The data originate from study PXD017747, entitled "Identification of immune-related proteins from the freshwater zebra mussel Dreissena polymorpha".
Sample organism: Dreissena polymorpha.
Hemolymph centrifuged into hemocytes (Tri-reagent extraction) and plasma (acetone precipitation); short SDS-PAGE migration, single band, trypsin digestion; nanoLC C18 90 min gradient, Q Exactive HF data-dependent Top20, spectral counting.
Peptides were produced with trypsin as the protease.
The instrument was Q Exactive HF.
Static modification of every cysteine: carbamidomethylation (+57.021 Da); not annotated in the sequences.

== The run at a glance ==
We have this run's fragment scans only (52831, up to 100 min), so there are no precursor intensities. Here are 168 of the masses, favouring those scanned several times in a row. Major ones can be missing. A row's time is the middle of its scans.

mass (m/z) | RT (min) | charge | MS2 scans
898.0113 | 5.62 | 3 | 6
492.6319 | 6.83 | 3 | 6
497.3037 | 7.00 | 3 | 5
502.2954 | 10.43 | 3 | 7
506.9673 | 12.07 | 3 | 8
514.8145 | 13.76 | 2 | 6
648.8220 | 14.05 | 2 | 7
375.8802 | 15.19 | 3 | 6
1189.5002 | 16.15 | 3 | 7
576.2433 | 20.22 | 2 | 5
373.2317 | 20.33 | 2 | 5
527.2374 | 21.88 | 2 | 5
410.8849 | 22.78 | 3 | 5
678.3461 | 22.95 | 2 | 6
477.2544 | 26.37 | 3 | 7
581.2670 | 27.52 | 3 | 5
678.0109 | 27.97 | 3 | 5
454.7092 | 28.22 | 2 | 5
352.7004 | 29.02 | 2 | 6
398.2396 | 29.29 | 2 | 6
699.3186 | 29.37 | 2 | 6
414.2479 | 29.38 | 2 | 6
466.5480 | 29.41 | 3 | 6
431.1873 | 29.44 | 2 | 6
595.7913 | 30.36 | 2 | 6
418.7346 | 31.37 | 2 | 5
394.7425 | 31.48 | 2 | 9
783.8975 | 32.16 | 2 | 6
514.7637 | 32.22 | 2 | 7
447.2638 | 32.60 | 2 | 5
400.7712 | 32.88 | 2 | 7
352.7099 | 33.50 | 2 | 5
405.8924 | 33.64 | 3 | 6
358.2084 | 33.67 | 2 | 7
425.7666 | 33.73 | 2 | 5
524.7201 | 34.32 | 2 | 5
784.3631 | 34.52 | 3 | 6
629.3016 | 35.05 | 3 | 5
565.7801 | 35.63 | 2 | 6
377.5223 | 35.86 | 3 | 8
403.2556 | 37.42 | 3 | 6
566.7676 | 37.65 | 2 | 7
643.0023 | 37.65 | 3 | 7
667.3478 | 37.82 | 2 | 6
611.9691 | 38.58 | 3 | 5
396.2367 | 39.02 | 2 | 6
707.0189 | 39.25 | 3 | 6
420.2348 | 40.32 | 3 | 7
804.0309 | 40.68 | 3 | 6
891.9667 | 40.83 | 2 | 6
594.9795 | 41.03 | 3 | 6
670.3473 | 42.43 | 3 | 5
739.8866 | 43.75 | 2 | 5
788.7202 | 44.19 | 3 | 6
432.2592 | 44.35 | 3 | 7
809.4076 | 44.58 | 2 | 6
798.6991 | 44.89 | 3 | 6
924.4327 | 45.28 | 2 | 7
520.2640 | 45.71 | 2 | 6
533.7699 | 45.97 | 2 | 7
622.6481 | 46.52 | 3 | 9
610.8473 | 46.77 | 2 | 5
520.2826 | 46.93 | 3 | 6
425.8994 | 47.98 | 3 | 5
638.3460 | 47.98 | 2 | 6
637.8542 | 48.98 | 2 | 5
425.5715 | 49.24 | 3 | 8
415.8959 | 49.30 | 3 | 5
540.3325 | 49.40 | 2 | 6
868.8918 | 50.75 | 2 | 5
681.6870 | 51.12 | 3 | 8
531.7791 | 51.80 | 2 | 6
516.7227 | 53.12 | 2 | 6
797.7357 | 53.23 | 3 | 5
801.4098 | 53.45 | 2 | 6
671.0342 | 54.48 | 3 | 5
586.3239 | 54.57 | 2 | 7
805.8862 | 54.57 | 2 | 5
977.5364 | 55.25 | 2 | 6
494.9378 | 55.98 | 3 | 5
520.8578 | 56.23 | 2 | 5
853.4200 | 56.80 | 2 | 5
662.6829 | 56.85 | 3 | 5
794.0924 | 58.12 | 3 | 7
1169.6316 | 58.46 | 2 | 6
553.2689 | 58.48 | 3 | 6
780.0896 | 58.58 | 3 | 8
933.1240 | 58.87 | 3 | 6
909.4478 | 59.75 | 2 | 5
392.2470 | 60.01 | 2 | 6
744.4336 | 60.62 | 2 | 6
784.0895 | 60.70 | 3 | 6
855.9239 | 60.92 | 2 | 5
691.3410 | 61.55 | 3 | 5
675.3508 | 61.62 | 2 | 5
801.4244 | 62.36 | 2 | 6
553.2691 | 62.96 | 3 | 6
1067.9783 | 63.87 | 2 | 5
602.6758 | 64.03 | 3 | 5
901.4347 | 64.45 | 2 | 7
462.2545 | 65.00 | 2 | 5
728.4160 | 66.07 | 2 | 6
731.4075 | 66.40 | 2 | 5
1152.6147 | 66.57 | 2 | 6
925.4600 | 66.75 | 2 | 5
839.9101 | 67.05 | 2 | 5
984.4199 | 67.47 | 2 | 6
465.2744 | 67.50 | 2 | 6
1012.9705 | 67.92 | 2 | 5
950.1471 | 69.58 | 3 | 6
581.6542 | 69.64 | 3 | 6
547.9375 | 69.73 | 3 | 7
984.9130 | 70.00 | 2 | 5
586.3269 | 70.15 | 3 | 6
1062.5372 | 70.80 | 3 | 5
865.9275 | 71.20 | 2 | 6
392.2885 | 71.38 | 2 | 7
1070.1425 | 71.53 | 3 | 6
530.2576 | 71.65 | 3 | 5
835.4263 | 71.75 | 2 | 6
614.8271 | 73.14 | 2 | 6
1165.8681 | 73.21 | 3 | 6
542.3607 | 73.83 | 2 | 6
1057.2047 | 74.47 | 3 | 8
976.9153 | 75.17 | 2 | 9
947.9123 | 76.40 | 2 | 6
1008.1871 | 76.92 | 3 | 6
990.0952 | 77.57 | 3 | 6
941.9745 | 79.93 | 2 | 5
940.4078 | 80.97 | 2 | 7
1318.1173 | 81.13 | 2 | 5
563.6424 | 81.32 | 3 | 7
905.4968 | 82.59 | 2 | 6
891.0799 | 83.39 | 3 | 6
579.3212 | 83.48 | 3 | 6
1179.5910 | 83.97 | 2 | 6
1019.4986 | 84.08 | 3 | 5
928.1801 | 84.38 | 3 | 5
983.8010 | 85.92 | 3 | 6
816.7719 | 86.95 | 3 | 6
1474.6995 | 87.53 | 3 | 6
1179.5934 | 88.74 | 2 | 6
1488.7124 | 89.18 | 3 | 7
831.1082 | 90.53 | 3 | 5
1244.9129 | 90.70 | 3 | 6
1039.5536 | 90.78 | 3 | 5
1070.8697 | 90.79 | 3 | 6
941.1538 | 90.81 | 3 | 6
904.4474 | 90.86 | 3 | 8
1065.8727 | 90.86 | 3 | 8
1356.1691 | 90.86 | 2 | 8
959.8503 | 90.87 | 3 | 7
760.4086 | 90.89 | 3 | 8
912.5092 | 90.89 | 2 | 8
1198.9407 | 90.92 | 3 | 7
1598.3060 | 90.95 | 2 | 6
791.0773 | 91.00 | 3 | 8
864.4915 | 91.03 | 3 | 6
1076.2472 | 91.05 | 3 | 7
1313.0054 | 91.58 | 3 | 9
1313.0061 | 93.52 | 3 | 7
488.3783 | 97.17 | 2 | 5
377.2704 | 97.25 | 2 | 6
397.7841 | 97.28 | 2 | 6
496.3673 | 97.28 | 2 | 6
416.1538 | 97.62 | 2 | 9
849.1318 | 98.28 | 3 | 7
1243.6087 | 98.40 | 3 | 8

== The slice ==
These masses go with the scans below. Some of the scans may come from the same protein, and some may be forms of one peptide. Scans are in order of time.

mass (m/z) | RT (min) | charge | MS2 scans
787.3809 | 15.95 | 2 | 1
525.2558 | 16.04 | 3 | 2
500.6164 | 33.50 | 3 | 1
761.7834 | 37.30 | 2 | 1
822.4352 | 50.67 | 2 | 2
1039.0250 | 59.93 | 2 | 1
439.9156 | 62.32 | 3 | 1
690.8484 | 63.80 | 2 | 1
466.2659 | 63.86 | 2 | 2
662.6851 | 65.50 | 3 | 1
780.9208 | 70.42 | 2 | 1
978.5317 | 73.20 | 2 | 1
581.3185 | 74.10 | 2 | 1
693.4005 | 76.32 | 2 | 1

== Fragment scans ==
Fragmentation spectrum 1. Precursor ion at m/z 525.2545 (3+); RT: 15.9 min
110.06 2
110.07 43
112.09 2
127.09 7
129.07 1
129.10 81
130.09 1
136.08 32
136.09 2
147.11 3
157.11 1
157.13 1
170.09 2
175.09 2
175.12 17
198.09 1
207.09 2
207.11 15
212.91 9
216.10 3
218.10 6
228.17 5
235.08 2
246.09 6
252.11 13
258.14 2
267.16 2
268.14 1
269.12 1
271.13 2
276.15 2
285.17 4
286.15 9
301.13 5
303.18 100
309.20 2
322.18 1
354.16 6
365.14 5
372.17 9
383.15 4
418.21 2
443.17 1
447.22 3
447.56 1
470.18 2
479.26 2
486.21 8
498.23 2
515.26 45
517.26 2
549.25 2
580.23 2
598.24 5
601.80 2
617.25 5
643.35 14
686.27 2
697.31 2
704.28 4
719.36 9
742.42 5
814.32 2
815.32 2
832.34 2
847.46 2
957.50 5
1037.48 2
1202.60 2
Candidates: {"AYHNMSQVKPDQR": "99%"}
Fragment assignments:
- 175.12: y1
- 303.18: y2
- 418.21: y3
- 515.26: y4
- 258.14: y4++
- 643.35: y5
- 322.18: y5++
- 742.42: y6
- 957.50: y8
- 479.26: y8++
- 1202.60: y10
- 601.80: y10++
- 372.17: b3
- 486.21: b4
- 617.25: b5
- 704.28: b6
- 832.34: b7
- 157.11: y1-H2O
- 285.17: y2-H2O
- 286.15: y2-NH3
- 498.23: y4-NH3
- 354.16: b3-H2O
- 686.27: b6-H2O
- 814.32: b7-H2O
- 815.32: b7-NH3
- 207.11: a2
- 198.09: internal SQ-H2O
- 216.10: internal SQ
- 218.10: internal NM-CO
- 228.17: internal VK
- 246.09: internal NM
- 252.11: internal HN
- 301.13: internal YH
- 383.15: internal HNM
- 470.18: internal HNMS
- 110.07: Imm-H
- 112.09: Imm-R-NH3
- 136.08: Imm-Y

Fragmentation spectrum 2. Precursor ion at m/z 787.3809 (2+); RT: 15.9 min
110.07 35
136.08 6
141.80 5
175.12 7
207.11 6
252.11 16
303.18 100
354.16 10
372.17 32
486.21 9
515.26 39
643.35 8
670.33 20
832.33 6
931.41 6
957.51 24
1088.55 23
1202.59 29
Same neutral mass as scan 1, in a different charge state and at about the same time. The peaks in common include scan 1's b4, b7, y1, y2, y4, y5, y8 and y10.
Candidates: {"AYHNMSQVKPDQR": "99%"}
Fragment assignments:
- 175.12: y1
- 303.18: y2
- 515.26: y4
- 643.35: y5
- 957.51: y8
- 1088.55: y9
- 1202.59: y10
- 670.33: y11++
- 372.17: b3
- 486.21: b4
- 832.33: b7
- 931.41: b8
- 354.16: b3-H2O
- 207.11: a2
- 252.11: internal HN
- 110.07: Imm-H
- 136.08: Imm-Y

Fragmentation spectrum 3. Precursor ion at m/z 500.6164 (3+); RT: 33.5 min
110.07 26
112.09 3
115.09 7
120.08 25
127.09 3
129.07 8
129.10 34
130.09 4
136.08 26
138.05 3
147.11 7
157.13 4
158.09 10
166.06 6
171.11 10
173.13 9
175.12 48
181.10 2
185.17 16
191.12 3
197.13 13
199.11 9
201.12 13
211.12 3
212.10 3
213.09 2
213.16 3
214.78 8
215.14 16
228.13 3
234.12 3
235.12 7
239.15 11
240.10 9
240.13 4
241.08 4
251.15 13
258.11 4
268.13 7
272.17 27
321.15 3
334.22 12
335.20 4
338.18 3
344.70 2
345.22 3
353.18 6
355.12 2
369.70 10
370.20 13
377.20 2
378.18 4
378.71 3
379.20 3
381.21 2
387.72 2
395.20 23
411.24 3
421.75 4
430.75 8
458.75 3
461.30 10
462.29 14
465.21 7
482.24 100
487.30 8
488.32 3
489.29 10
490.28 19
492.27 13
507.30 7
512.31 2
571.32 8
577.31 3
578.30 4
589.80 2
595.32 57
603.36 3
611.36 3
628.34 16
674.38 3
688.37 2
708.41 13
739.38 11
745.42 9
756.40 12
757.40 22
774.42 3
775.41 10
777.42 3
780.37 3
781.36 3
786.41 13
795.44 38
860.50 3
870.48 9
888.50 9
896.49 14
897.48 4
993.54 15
Candidates: {"QKIHPTSIISGYR": "99%"}
Fragment assignments:
- 175.12: y1
- 338.18: y2
- 395.20: y3
- 482.24: y4
- 595.32: y5
- 708.41: y6
- 795.44: y7
- 896.49: y8
- 993.54: y9
- 507.30: b4
- 158.09: y1-NH3
- 321.15: y2-NH3
- 377.20: y3-H2O
- 378.18: y3-NH3
- 465.21: y4-NH3
- 577.31: y5-H2O
- 578.30: y5-NH3
- 777.42: y7-H2O
- 239.15: b2-H2O
- 240.13: b2-NH3
- 120.08: b2-H2O++
- 489.29: b4-H2O
- 490.28: b4-NH3
- 688.37: b6-NH3
- 344.70: b6-NH3++
- 774.42: b7-H2O
- 775.41: b7-NH3
- 387.72: b7-H2O++
- 888.50: b8-NH3
- 171.11: internal PT-CO
- 173.13: internal SI-CO
- 181.10: internal PT-H2O
- 199.11: internal PT
- 201.12: internal SI
- 235.12: internal HP
- 251.15: internal IH
- 110.07: Imm-H
- 112.09: Imm-R-NH3
- 136.08: Imm-Y

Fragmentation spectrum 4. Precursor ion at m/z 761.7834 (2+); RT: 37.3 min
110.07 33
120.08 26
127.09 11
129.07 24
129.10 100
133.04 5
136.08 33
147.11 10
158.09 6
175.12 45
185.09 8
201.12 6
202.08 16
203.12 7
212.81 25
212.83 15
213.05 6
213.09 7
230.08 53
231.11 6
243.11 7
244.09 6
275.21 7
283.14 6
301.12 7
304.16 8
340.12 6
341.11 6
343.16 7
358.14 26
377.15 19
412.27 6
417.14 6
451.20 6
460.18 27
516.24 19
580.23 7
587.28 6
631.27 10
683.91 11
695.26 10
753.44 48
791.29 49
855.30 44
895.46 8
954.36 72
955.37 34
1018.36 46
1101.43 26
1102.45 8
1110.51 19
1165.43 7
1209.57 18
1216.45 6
Candidates: {"GANDFYCDEM(ox)ER": "99%"}
Fragment assignments:
- 175.12: y1
- 304.16: y2
- 451.20: y3
- 580.23: y4
- 695.26: y5
- 855.30: y6
- 1018.36: y7
- 1165.43: y8
- 129.07: b2
- 243.11: b3
- 358.14: b4
- 158.09: y1-NH3
- 516.24: y4-CH4SO
- 631.27: y5-CH4SO
- 954.36: y7-CH4SO
- 1101.43: y8-CH4SO
- 1216.45: y9-CH4SO
- 340.12: b4-H2O
- 341.11: b4-NH3
- 377.15: internal NDF
- 120.08: Imm-F
- 133.04: Imm-C(cam)
- 136.08: Imm-Y

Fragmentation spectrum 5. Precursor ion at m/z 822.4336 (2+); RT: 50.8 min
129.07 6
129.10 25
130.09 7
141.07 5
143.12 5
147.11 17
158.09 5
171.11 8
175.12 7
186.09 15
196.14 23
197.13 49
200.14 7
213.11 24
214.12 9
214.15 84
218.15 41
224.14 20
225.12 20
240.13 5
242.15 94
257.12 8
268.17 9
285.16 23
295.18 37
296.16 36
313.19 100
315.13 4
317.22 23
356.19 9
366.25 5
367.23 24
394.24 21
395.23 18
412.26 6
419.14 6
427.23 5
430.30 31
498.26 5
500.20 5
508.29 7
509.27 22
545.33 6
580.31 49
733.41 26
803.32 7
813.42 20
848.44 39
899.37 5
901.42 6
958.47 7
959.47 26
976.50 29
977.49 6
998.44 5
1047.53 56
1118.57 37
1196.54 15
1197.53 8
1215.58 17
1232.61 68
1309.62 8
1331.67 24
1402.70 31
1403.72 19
Candidates: {"QLAVNAAQDSTDLVAK": "99%"}
Fragment assignments:
- 147.11: y1
- 218.15: y2
- 317.22: y3
- 430.30: y4
- 545.33: y5
- 733.41: y7
- 848.44: y8
- 976.50: y9
- 1047.53: y10
- 1118.57: y11
- 1232.61: y12
- 1331.67: y13
- 1402.70: y14
- 242.15: b2
- 313.19: b3
- 412.26: b4
- 129.10: y1-H2O
- 130.09: y1-NH3
- 200.14: y2-H2O
- 958.47: y9-H2O
- 959.47: y9-NH3
- 1215.58: y12-NH3
- 224.14: b2-H2O
- 225.12: b2-NH3
- 295.18: b3-H2O
- 296.16: b3-NH3
- 394.24: b4-H2O
- 395.23: b4-NH3
- 508.29: b5-H2O
- 509.27: b5-NH3
- 580.31: b6-NH3
- 1196.54: b12-H2O
- 1197.53: b12-NH3
- 1309.62: b13-H2O
- 214.15: a2
- 813.42: precursor-H2O++
- 143.12: internal AV-CO
- 158.09: internal NA-CO
- 171.11: internal AV
- 186.09: internal NA
- 214.12: internal VN
- 257.12: internal NAA
- 285.16: internal AVN
- 315.13: internal AQD
- 356.19: internal AVNA
- 419.14: internal DSTD

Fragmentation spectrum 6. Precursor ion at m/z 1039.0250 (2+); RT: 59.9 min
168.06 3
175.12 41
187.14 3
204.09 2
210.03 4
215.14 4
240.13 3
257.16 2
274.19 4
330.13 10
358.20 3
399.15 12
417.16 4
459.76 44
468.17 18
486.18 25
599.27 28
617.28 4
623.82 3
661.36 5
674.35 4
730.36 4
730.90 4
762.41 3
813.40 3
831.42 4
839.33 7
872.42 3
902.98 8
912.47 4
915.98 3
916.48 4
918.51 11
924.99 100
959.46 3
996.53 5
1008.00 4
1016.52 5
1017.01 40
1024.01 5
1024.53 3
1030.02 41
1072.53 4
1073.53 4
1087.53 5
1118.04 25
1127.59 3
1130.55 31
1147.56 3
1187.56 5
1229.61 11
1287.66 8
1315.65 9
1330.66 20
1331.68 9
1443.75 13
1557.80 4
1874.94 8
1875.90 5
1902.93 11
Candidates: {"(ac)-ADTSSLLTVGGDRTTGQTVR": "99%"}
Fragment assignments:
- 175.12: y1
- 274.19: y2
- 661.36: y6
- 762.41: y7
- 918.51: y8
- 623.82: y12++
- 674.35: y13++
- 730.90: y14++
- 924.99: y18++
- 330.13: b3
- 417.16: b4
- 617.28: b6
- 730.36: b7
- 1315.65: b13
- 1902.93: b19
- 257.16: y2-NH3
- 358.20: y3-NH3
- 1016.52: y9-NH3
- 1072.53: y10-H2O
- 1073.53: y10-NH3
- 1130.55: y11-NH3
- 1229.61: y12-NH3
- 1330.66: y13-NH3
- 1443.75: y14-NH3
- 915.98: y18-H2O++
- 916.48: y18-NH3++
- 399.15: b4-H2O
- 486.18: b5-H2O
- 599.27: b6-H2O
- 813.40: b8-H2O
- 912.47: b9-H2O
- 1874.94: a19
- 1030.02: precursor-H2O++
- 187.14: internal LT-CO
- 215.14: internal LT

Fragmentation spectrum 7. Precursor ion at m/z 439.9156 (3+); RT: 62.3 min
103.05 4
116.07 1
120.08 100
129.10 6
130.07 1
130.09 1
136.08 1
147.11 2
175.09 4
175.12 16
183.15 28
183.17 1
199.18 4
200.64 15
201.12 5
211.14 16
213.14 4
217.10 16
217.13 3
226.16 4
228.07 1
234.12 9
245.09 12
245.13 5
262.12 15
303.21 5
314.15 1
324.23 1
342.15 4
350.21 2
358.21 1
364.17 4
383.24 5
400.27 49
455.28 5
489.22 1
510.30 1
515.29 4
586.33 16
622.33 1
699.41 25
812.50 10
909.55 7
Candidates: {"FNFPIIADPKR": "99%"}
Fragment assignments:
- 175.12: y1
- 303.21: y2
- 400.27: y3
- 200.64: y3++
- 515.29: y4
- 586.33: y5
- 699.41: y6
- 350.21: y6++
- 812.50: y7
- 909.55: y8
- 455.28: y8++
- 262.12: b2
- 383.24: y3-NH3
- 245.09: b2-NH3
- 489.22: b4-NH3
- 234.12: a2
- 183.15: internal PI-CO
- 211.14: internal PI
- 217.13: internal FP-CO
- 226.16: internal PK
- 245.13: internal FP
- 324.23: internal PII
- 358.21: internal FPI
- 510.30: internal PIIAD
- 120.08: Imm-F

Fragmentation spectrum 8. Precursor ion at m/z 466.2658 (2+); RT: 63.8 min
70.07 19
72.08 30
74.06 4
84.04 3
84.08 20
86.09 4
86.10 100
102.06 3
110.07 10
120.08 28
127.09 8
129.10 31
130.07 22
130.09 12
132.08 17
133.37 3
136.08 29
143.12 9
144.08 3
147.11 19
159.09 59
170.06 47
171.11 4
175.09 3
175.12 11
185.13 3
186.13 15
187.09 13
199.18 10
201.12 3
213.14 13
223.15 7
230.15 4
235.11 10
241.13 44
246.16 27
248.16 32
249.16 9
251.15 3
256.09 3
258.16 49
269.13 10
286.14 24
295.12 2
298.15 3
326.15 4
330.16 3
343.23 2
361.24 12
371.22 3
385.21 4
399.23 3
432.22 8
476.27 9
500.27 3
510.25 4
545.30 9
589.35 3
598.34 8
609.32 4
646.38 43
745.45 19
Candidates: {"WVGLDLTK": "99%"}
Fragment assignments:
- 147.11: y1
- 248.16: y2
- 361.24: y3
- 476.27: y4
- 589.35: y5
- 646.38: y6
- 745.45: y7
- 129.10: y1-H2O
- 130.09: y1-NH3
- 230.15: y2-H2O
- 343.23: y3-H2O
- 258.16: a2
- 143.12: internal GL-CO
- 171.11: internal GL
- 286.14: internal GLD
- 330.16: internal DLT
- 385.21: internal VGLD
- 399.23: internal GLDL
- 72.08: Imm-V
- 74.06: Imm-T
- 84.08: Imm-K-NH3
- 86.10: Imm-L/I
- 159.09: Imm-W

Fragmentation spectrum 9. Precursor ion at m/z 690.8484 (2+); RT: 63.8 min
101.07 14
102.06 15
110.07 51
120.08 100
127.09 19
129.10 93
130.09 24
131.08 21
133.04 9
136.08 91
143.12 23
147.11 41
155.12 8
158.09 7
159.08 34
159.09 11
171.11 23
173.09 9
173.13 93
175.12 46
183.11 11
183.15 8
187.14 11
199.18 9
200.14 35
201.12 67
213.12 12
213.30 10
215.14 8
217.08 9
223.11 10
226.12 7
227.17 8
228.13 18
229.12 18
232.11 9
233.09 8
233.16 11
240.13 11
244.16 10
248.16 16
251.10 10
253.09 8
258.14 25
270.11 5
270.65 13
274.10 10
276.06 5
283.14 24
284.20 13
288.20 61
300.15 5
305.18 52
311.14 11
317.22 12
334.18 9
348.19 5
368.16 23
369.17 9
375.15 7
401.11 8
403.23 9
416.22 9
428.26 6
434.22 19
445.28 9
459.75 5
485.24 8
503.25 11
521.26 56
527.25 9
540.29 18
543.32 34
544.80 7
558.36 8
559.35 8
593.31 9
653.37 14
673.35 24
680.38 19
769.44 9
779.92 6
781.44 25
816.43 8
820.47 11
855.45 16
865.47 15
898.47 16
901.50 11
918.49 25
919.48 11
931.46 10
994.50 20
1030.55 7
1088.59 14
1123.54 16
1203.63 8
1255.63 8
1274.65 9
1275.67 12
Candidates: {"SAVEECFLQAVK": "99%"}
Fragment assignments:
- 147.11: y1
- 317.22: y3
- 445.28: y4
- 558.36: y5
- 865.47: y7
- 994.50: y8
- 1123.54: y9
- 159.08: b2
- 258.14: b3
- 129.10: y1-H2O
- 130.09: y1-NH3
- 428.26: y4-NH3
- 240.13: b3-H2O
- 369.17: b4-H2O
- 131.08: a2
- 101.07: Imm-Q
- 102.06: Imm-E
- 120.08: Imm-F
- 133.04: Imm-C(cam)
Looks chimeric with: TVFYGLIADGIHTHPSALR/3 at m/z 690.04, with y1 175.12, b2 201.12, y2 288.20, b3 348.19, y5 543.32, y6 680.38, y7 781.44, y8 918.49, y10 1088.59, y12 1274.65

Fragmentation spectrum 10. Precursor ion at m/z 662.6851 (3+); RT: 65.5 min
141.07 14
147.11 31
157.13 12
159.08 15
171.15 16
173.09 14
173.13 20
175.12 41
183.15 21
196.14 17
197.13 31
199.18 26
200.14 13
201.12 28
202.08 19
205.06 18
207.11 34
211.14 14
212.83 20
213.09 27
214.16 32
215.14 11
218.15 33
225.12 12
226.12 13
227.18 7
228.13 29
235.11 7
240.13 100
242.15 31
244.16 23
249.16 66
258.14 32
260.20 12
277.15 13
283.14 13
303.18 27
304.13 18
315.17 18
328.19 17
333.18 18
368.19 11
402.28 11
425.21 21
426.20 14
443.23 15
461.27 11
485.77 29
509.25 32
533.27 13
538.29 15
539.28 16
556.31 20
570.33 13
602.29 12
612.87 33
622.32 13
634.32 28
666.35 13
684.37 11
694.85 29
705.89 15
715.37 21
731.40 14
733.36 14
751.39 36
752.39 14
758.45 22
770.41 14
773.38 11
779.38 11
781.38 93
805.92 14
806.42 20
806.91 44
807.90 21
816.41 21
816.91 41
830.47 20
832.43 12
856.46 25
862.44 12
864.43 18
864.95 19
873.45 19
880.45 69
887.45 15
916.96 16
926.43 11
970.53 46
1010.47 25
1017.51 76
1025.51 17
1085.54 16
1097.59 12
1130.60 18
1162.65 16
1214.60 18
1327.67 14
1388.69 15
Candidates: {"M(ox)GVQILIEDPDQLDKVR picked at isotope +1": "90%"}
Fragment assignments:
- 175.12: y1
- 402.28: y3
- 758.45: y6
- 970.53: y8
- 485.77: y8++
- 1085.54: y9
- 1214.60: y10
- 1327.67: y11
- 205.06: b2
- 304.13: b3
- 856.46: y7-NH3
- 141.07: b2-CH4SO
- 240.13: b3-CH4SO
- 368.19: b4-CH4SO

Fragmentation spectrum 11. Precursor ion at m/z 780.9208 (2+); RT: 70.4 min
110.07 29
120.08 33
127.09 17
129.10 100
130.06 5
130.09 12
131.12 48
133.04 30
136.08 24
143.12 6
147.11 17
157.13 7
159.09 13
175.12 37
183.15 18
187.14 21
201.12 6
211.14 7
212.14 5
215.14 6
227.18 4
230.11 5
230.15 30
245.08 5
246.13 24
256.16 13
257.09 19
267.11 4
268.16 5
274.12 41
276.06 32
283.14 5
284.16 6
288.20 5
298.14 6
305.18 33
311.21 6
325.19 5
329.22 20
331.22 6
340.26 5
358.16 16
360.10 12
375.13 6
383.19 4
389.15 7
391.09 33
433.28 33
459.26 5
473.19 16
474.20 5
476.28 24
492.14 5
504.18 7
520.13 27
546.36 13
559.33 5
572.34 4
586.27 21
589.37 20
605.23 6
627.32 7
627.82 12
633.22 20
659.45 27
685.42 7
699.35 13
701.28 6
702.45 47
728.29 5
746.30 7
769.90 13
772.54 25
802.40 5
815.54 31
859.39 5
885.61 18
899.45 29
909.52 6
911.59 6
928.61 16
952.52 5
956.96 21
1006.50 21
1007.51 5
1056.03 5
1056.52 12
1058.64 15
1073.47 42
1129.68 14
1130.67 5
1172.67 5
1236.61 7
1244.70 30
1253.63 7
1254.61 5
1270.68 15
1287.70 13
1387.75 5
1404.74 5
Candidates: {"ICDDELILIK(carb)GTK": "90%"}
Fragment assignments:
- 147.11: y1
- 305.18: y3
- 476.28: y4
- 589.37: y5
- 702.45: y6
- 815.54: y7
- 928.61: y8
- 1287.70: y11
- 274.12: b2
- 389.15: b3
- 504.18: b4
- 633.22: b5
- 746.30: b6
- 859.39: b7
- 129.10: y1-H2O
- 130.09: y1-NH3
- 230.15: y2-H2O
- 459.26: y4-NH3
- 572.34: y5-NH3
- 685.42: y6-NH3
- 911.59: y8-NH3
- 1270.68: y11-NH3
- 728.29: b6-H2O
- 699.35: b12-NH3++
- 246.13: a2
- 358.16: internal DEL
- 360.10: internal DDE
- 391.09: internal CDD
- 473.19: internal DDEL
- 520.13: internal CDDE
- 133.04: Imm-C(cam)

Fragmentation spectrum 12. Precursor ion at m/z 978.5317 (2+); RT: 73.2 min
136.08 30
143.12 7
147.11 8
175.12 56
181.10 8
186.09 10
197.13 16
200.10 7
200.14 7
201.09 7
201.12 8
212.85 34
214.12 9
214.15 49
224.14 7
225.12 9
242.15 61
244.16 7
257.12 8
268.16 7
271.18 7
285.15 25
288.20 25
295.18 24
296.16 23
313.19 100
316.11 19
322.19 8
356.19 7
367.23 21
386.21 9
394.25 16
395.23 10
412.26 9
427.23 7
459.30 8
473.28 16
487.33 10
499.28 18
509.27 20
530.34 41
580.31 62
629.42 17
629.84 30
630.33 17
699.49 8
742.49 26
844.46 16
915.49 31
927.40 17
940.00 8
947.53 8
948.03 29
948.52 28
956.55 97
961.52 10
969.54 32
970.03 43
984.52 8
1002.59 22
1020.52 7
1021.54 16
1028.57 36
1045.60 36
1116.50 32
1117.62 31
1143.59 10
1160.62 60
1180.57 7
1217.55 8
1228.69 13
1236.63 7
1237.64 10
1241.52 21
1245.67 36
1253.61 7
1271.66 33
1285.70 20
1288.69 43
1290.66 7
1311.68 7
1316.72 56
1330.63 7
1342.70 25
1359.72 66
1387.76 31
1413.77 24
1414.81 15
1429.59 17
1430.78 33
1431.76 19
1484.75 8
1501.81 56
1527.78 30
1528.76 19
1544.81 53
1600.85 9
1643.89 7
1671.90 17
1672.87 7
Against scan 5, this peptide measures about 312.20 Da heavier. Shared peaks include scan 5's b2, b3 and b4. Moved by the same mass: scan 5's y1 to 459.30 (y3 here), y2 to 530.34 (y4 here), y3 to 629.42 (y5 here), y4 to 742.49 (y6 here), y7 to 1045.60 (y9 here).
Candidates: {"QLAVNAAQDSTDLVAK(carb)LR": "90%"}
Fragment assignments:
- 175.12: y1
- 288.20: y2
- 459.30: y3
- 530.34: y4
- 629.42: y5
- 742.49: y6
- 1045.60: y9
- 1160.62: y10
- 1288.69: y11
- 1359.72: y12
- 1430.78: y13
- 1544.81: y14
- 1643.89: y15
- 242.15: b2
- 313.19: b3
- 412.26: b4
- 271.18: y2-NH3
- 1028.57: y9-NH3
- 1143.59: y10-NH3
- 1271.66: y11-NH3
- 1342.70: y12-NH3
- 1527.78: y14-NH3
- 224.14: b2-H2O
- 225.12: b2-NH3
- 295.18: b3-H2O
- 296.16: b3-NH3
- 394.25: b4-H2O
- 395.23: b4-NH3
- 509.27: b5-NH3
- 580.31: b6-NH3
- 214.15: a2
- 969.54: precursor-H2O++
- 970.03: precursor-NH3++
- 186.09: internal NA
- 200.10: internal AQ
- 214.12: internal VN
- 257.12: internal NAA
- 285.15: internal AVN
- 356.19: internal AVNA

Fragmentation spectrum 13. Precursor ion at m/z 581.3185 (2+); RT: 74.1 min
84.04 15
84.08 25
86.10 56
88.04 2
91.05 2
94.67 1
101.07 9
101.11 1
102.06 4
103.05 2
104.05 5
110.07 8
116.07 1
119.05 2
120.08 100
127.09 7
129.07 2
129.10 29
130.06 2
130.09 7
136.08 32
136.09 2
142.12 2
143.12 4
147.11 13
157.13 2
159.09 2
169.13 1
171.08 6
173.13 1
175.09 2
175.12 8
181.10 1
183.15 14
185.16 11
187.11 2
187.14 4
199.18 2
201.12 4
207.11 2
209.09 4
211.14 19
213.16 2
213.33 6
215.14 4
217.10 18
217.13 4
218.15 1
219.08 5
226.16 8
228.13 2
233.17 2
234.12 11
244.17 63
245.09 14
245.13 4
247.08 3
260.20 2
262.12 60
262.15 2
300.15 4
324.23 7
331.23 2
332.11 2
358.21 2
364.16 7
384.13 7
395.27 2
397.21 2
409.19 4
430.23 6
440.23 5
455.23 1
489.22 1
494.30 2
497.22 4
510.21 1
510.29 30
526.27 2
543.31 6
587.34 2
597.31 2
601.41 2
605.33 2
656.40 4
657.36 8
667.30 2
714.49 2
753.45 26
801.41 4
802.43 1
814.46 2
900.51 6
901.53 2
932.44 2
Relative to scan 7, this peptide measures about 156.10 Da lighter. Recurring here: that scan's b2. Moved by the same mass: that scan's y2 to 147.11 (y1 here), y3 to 244.17 (y2 here), y5 to 430.23 (y4 here), y6 to 543.31 (y5 here), y7 to 656.40 (y6 here).
Candidates: {"FNFPIIADPK": "99%"}
Fragment assignments:
- 147.11: y1
- 244.17: y2
- 430.23: y4
- 543.31: y5
- 656.40: y6
- 753.45: y7
- 900.51: y8
- 262.12: b2
- 409.19: b3
- 129.10: y1-H2O
- 130.09: y1-NH3
- 226.16: y2-H2O
- 245.09: b2-NH3
- 489.22: b4-NH3
- 234.12: a2
- 183.15: internal PI-CO
- 211.14: internal PI
- 217.13: internal FP-CO
- 245.13: internal FP
- 300.15: internal IAD
- 324.23: internal PII
- 358.21: internal FPI
- 395.27: internal PIIA
- 397.21: internal IADP
- 510.29: internal PIIAD
- 84.08: Imm-K-NH3
- 86.10: Imm-L/I
- 88.04: Imm-D
- 101.11: Imm-K
- 120.08: Imm-F

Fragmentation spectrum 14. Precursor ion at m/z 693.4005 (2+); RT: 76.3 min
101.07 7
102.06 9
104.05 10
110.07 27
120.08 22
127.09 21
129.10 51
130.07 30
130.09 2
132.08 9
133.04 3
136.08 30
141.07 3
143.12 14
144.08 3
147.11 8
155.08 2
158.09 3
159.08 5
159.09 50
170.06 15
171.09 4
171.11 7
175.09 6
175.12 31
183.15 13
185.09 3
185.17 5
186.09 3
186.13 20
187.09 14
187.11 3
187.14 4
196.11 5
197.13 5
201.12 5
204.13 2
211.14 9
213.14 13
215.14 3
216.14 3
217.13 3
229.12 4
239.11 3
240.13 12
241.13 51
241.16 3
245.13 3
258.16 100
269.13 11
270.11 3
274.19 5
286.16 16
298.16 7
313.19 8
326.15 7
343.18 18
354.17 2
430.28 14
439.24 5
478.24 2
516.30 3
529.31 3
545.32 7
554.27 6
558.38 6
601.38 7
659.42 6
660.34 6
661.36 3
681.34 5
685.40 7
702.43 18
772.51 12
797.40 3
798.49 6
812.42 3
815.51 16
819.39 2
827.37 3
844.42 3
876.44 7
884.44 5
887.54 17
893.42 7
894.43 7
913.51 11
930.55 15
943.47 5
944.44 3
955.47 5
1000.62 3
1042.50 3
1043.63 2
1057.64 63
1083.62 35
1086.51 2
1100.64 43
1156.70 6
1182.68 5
Against scan 8, the neutral mass is about 454.27 Da heavier. Moved by the same mass: that scan's y1 to 601.38 (y5 here), y2 to 702.43 (y6 here), y3 to 815.51 (y7 here), y4 to 930.55 (y8 here), y5 to 1043.63 (y9 here).
Candidates: {"WVGLDLTK(carb)GVVR": "90%"}
Fragment assignments:
- 175.12: y1
- 274.19: y2
- 430.28: y4
- 601.38: y5
- 702.43: y6
- 815.51: y7
- 930.55: y8
- 1043.63: y9
- 1100.64: y10
- 286.16: b2
- 343.18: b3
- 158.09: y1-NH3
- 685.40: y6-NH3
- 798.49: y7-NH3
- 913.51: y8-NH3
- 1083.62: y10-NH3
- 1182.68: y11-NH3
- 258.16: a2
- 159.09: Imm-W

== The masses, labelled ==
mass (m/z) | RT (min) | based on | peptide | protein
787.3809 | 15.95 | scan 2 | AYHNMSQVKPDQR | T-complex protein 1 subunit alpha (A0A9D4LJC9)
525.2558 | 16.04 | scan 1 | AYHNMSQVKPDQR | T-complex protein 1 subunit alpha (A0A9D4LJC9)
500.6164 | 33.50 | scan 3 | QKIHPTSIISGYR | T-complex protein 1 subunit alpha (A0A9D4LJC9)
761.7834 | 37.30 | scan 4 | GANDFYCDEM(ox)ER | T-complex protein 1 subunit alpha (A0A9D4LJC9)
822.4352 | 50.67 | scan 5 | QLAVNAAQDSTDLVAK | T-complex protein 1 subunit alpha (A0A9D4LJC9)
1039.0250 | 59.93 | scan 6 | (ac)-ADTSSLLTVGGDRTTGQTVR | T-complex protein 1 subunit alpha (A0A9D4LJC9)
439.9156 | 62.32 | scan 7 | FNFPIIADPKR | Thioredoxin domain-containing protein (A0A9D4F9Z3)
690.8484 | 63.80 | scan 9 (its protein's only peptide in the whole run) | SAVEECFLQAVK | Uncharacterized protein (A0A9D4BHT5) (rests on one peptide)
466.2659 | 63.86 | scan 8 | WVGLDLTK | T-complex protein 1 subunit alpha (A0A9D4LJC9)
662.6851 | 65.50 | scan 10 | M(ox)GVQILIEDPDQLDKVR picked at isotope +1 | T-complex protein 1 subunit alpha (A0A9D4LJC9)
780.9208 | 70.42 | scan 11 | ICDDELILIK(carb)GTK | T-complex protein 1 subunit alpha (A0A9D4LJC9)
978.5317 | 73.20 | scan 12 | QLAVNAAQDSTDLVAK(carb)LR | T-complex protein 1 subunit alpha (A0A9D4LJC9)
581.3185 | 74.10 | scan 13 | FNFPIIADPK | Thioredoxin domain-containing protein (A0A9D4F9Z3)
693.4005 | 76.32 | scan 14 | WVGLDLTK(carb)GVVR | T-complex protein 1 subunit alpha (A0A9D4LJC9)

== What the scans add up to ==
- Scans 1, 2, 3, 4, 5, 6, 8, 10, 11, 12 and 14: 10 peptides of T-complex protein 1 subunit alpha (DPMN_102628, A0A9D4LJC9). These scans cover residues 2-21, 113-125, 251-267, 359-371, 382-393, 454-484 and 488-499 of its 555 residues.
- Scans 7 and 13: 2 peptides of Thioredoxin domain-containing protein (DPMN_148507, A0A9D4F9Z3). These scans cover residues 99-109 of its 227 residues.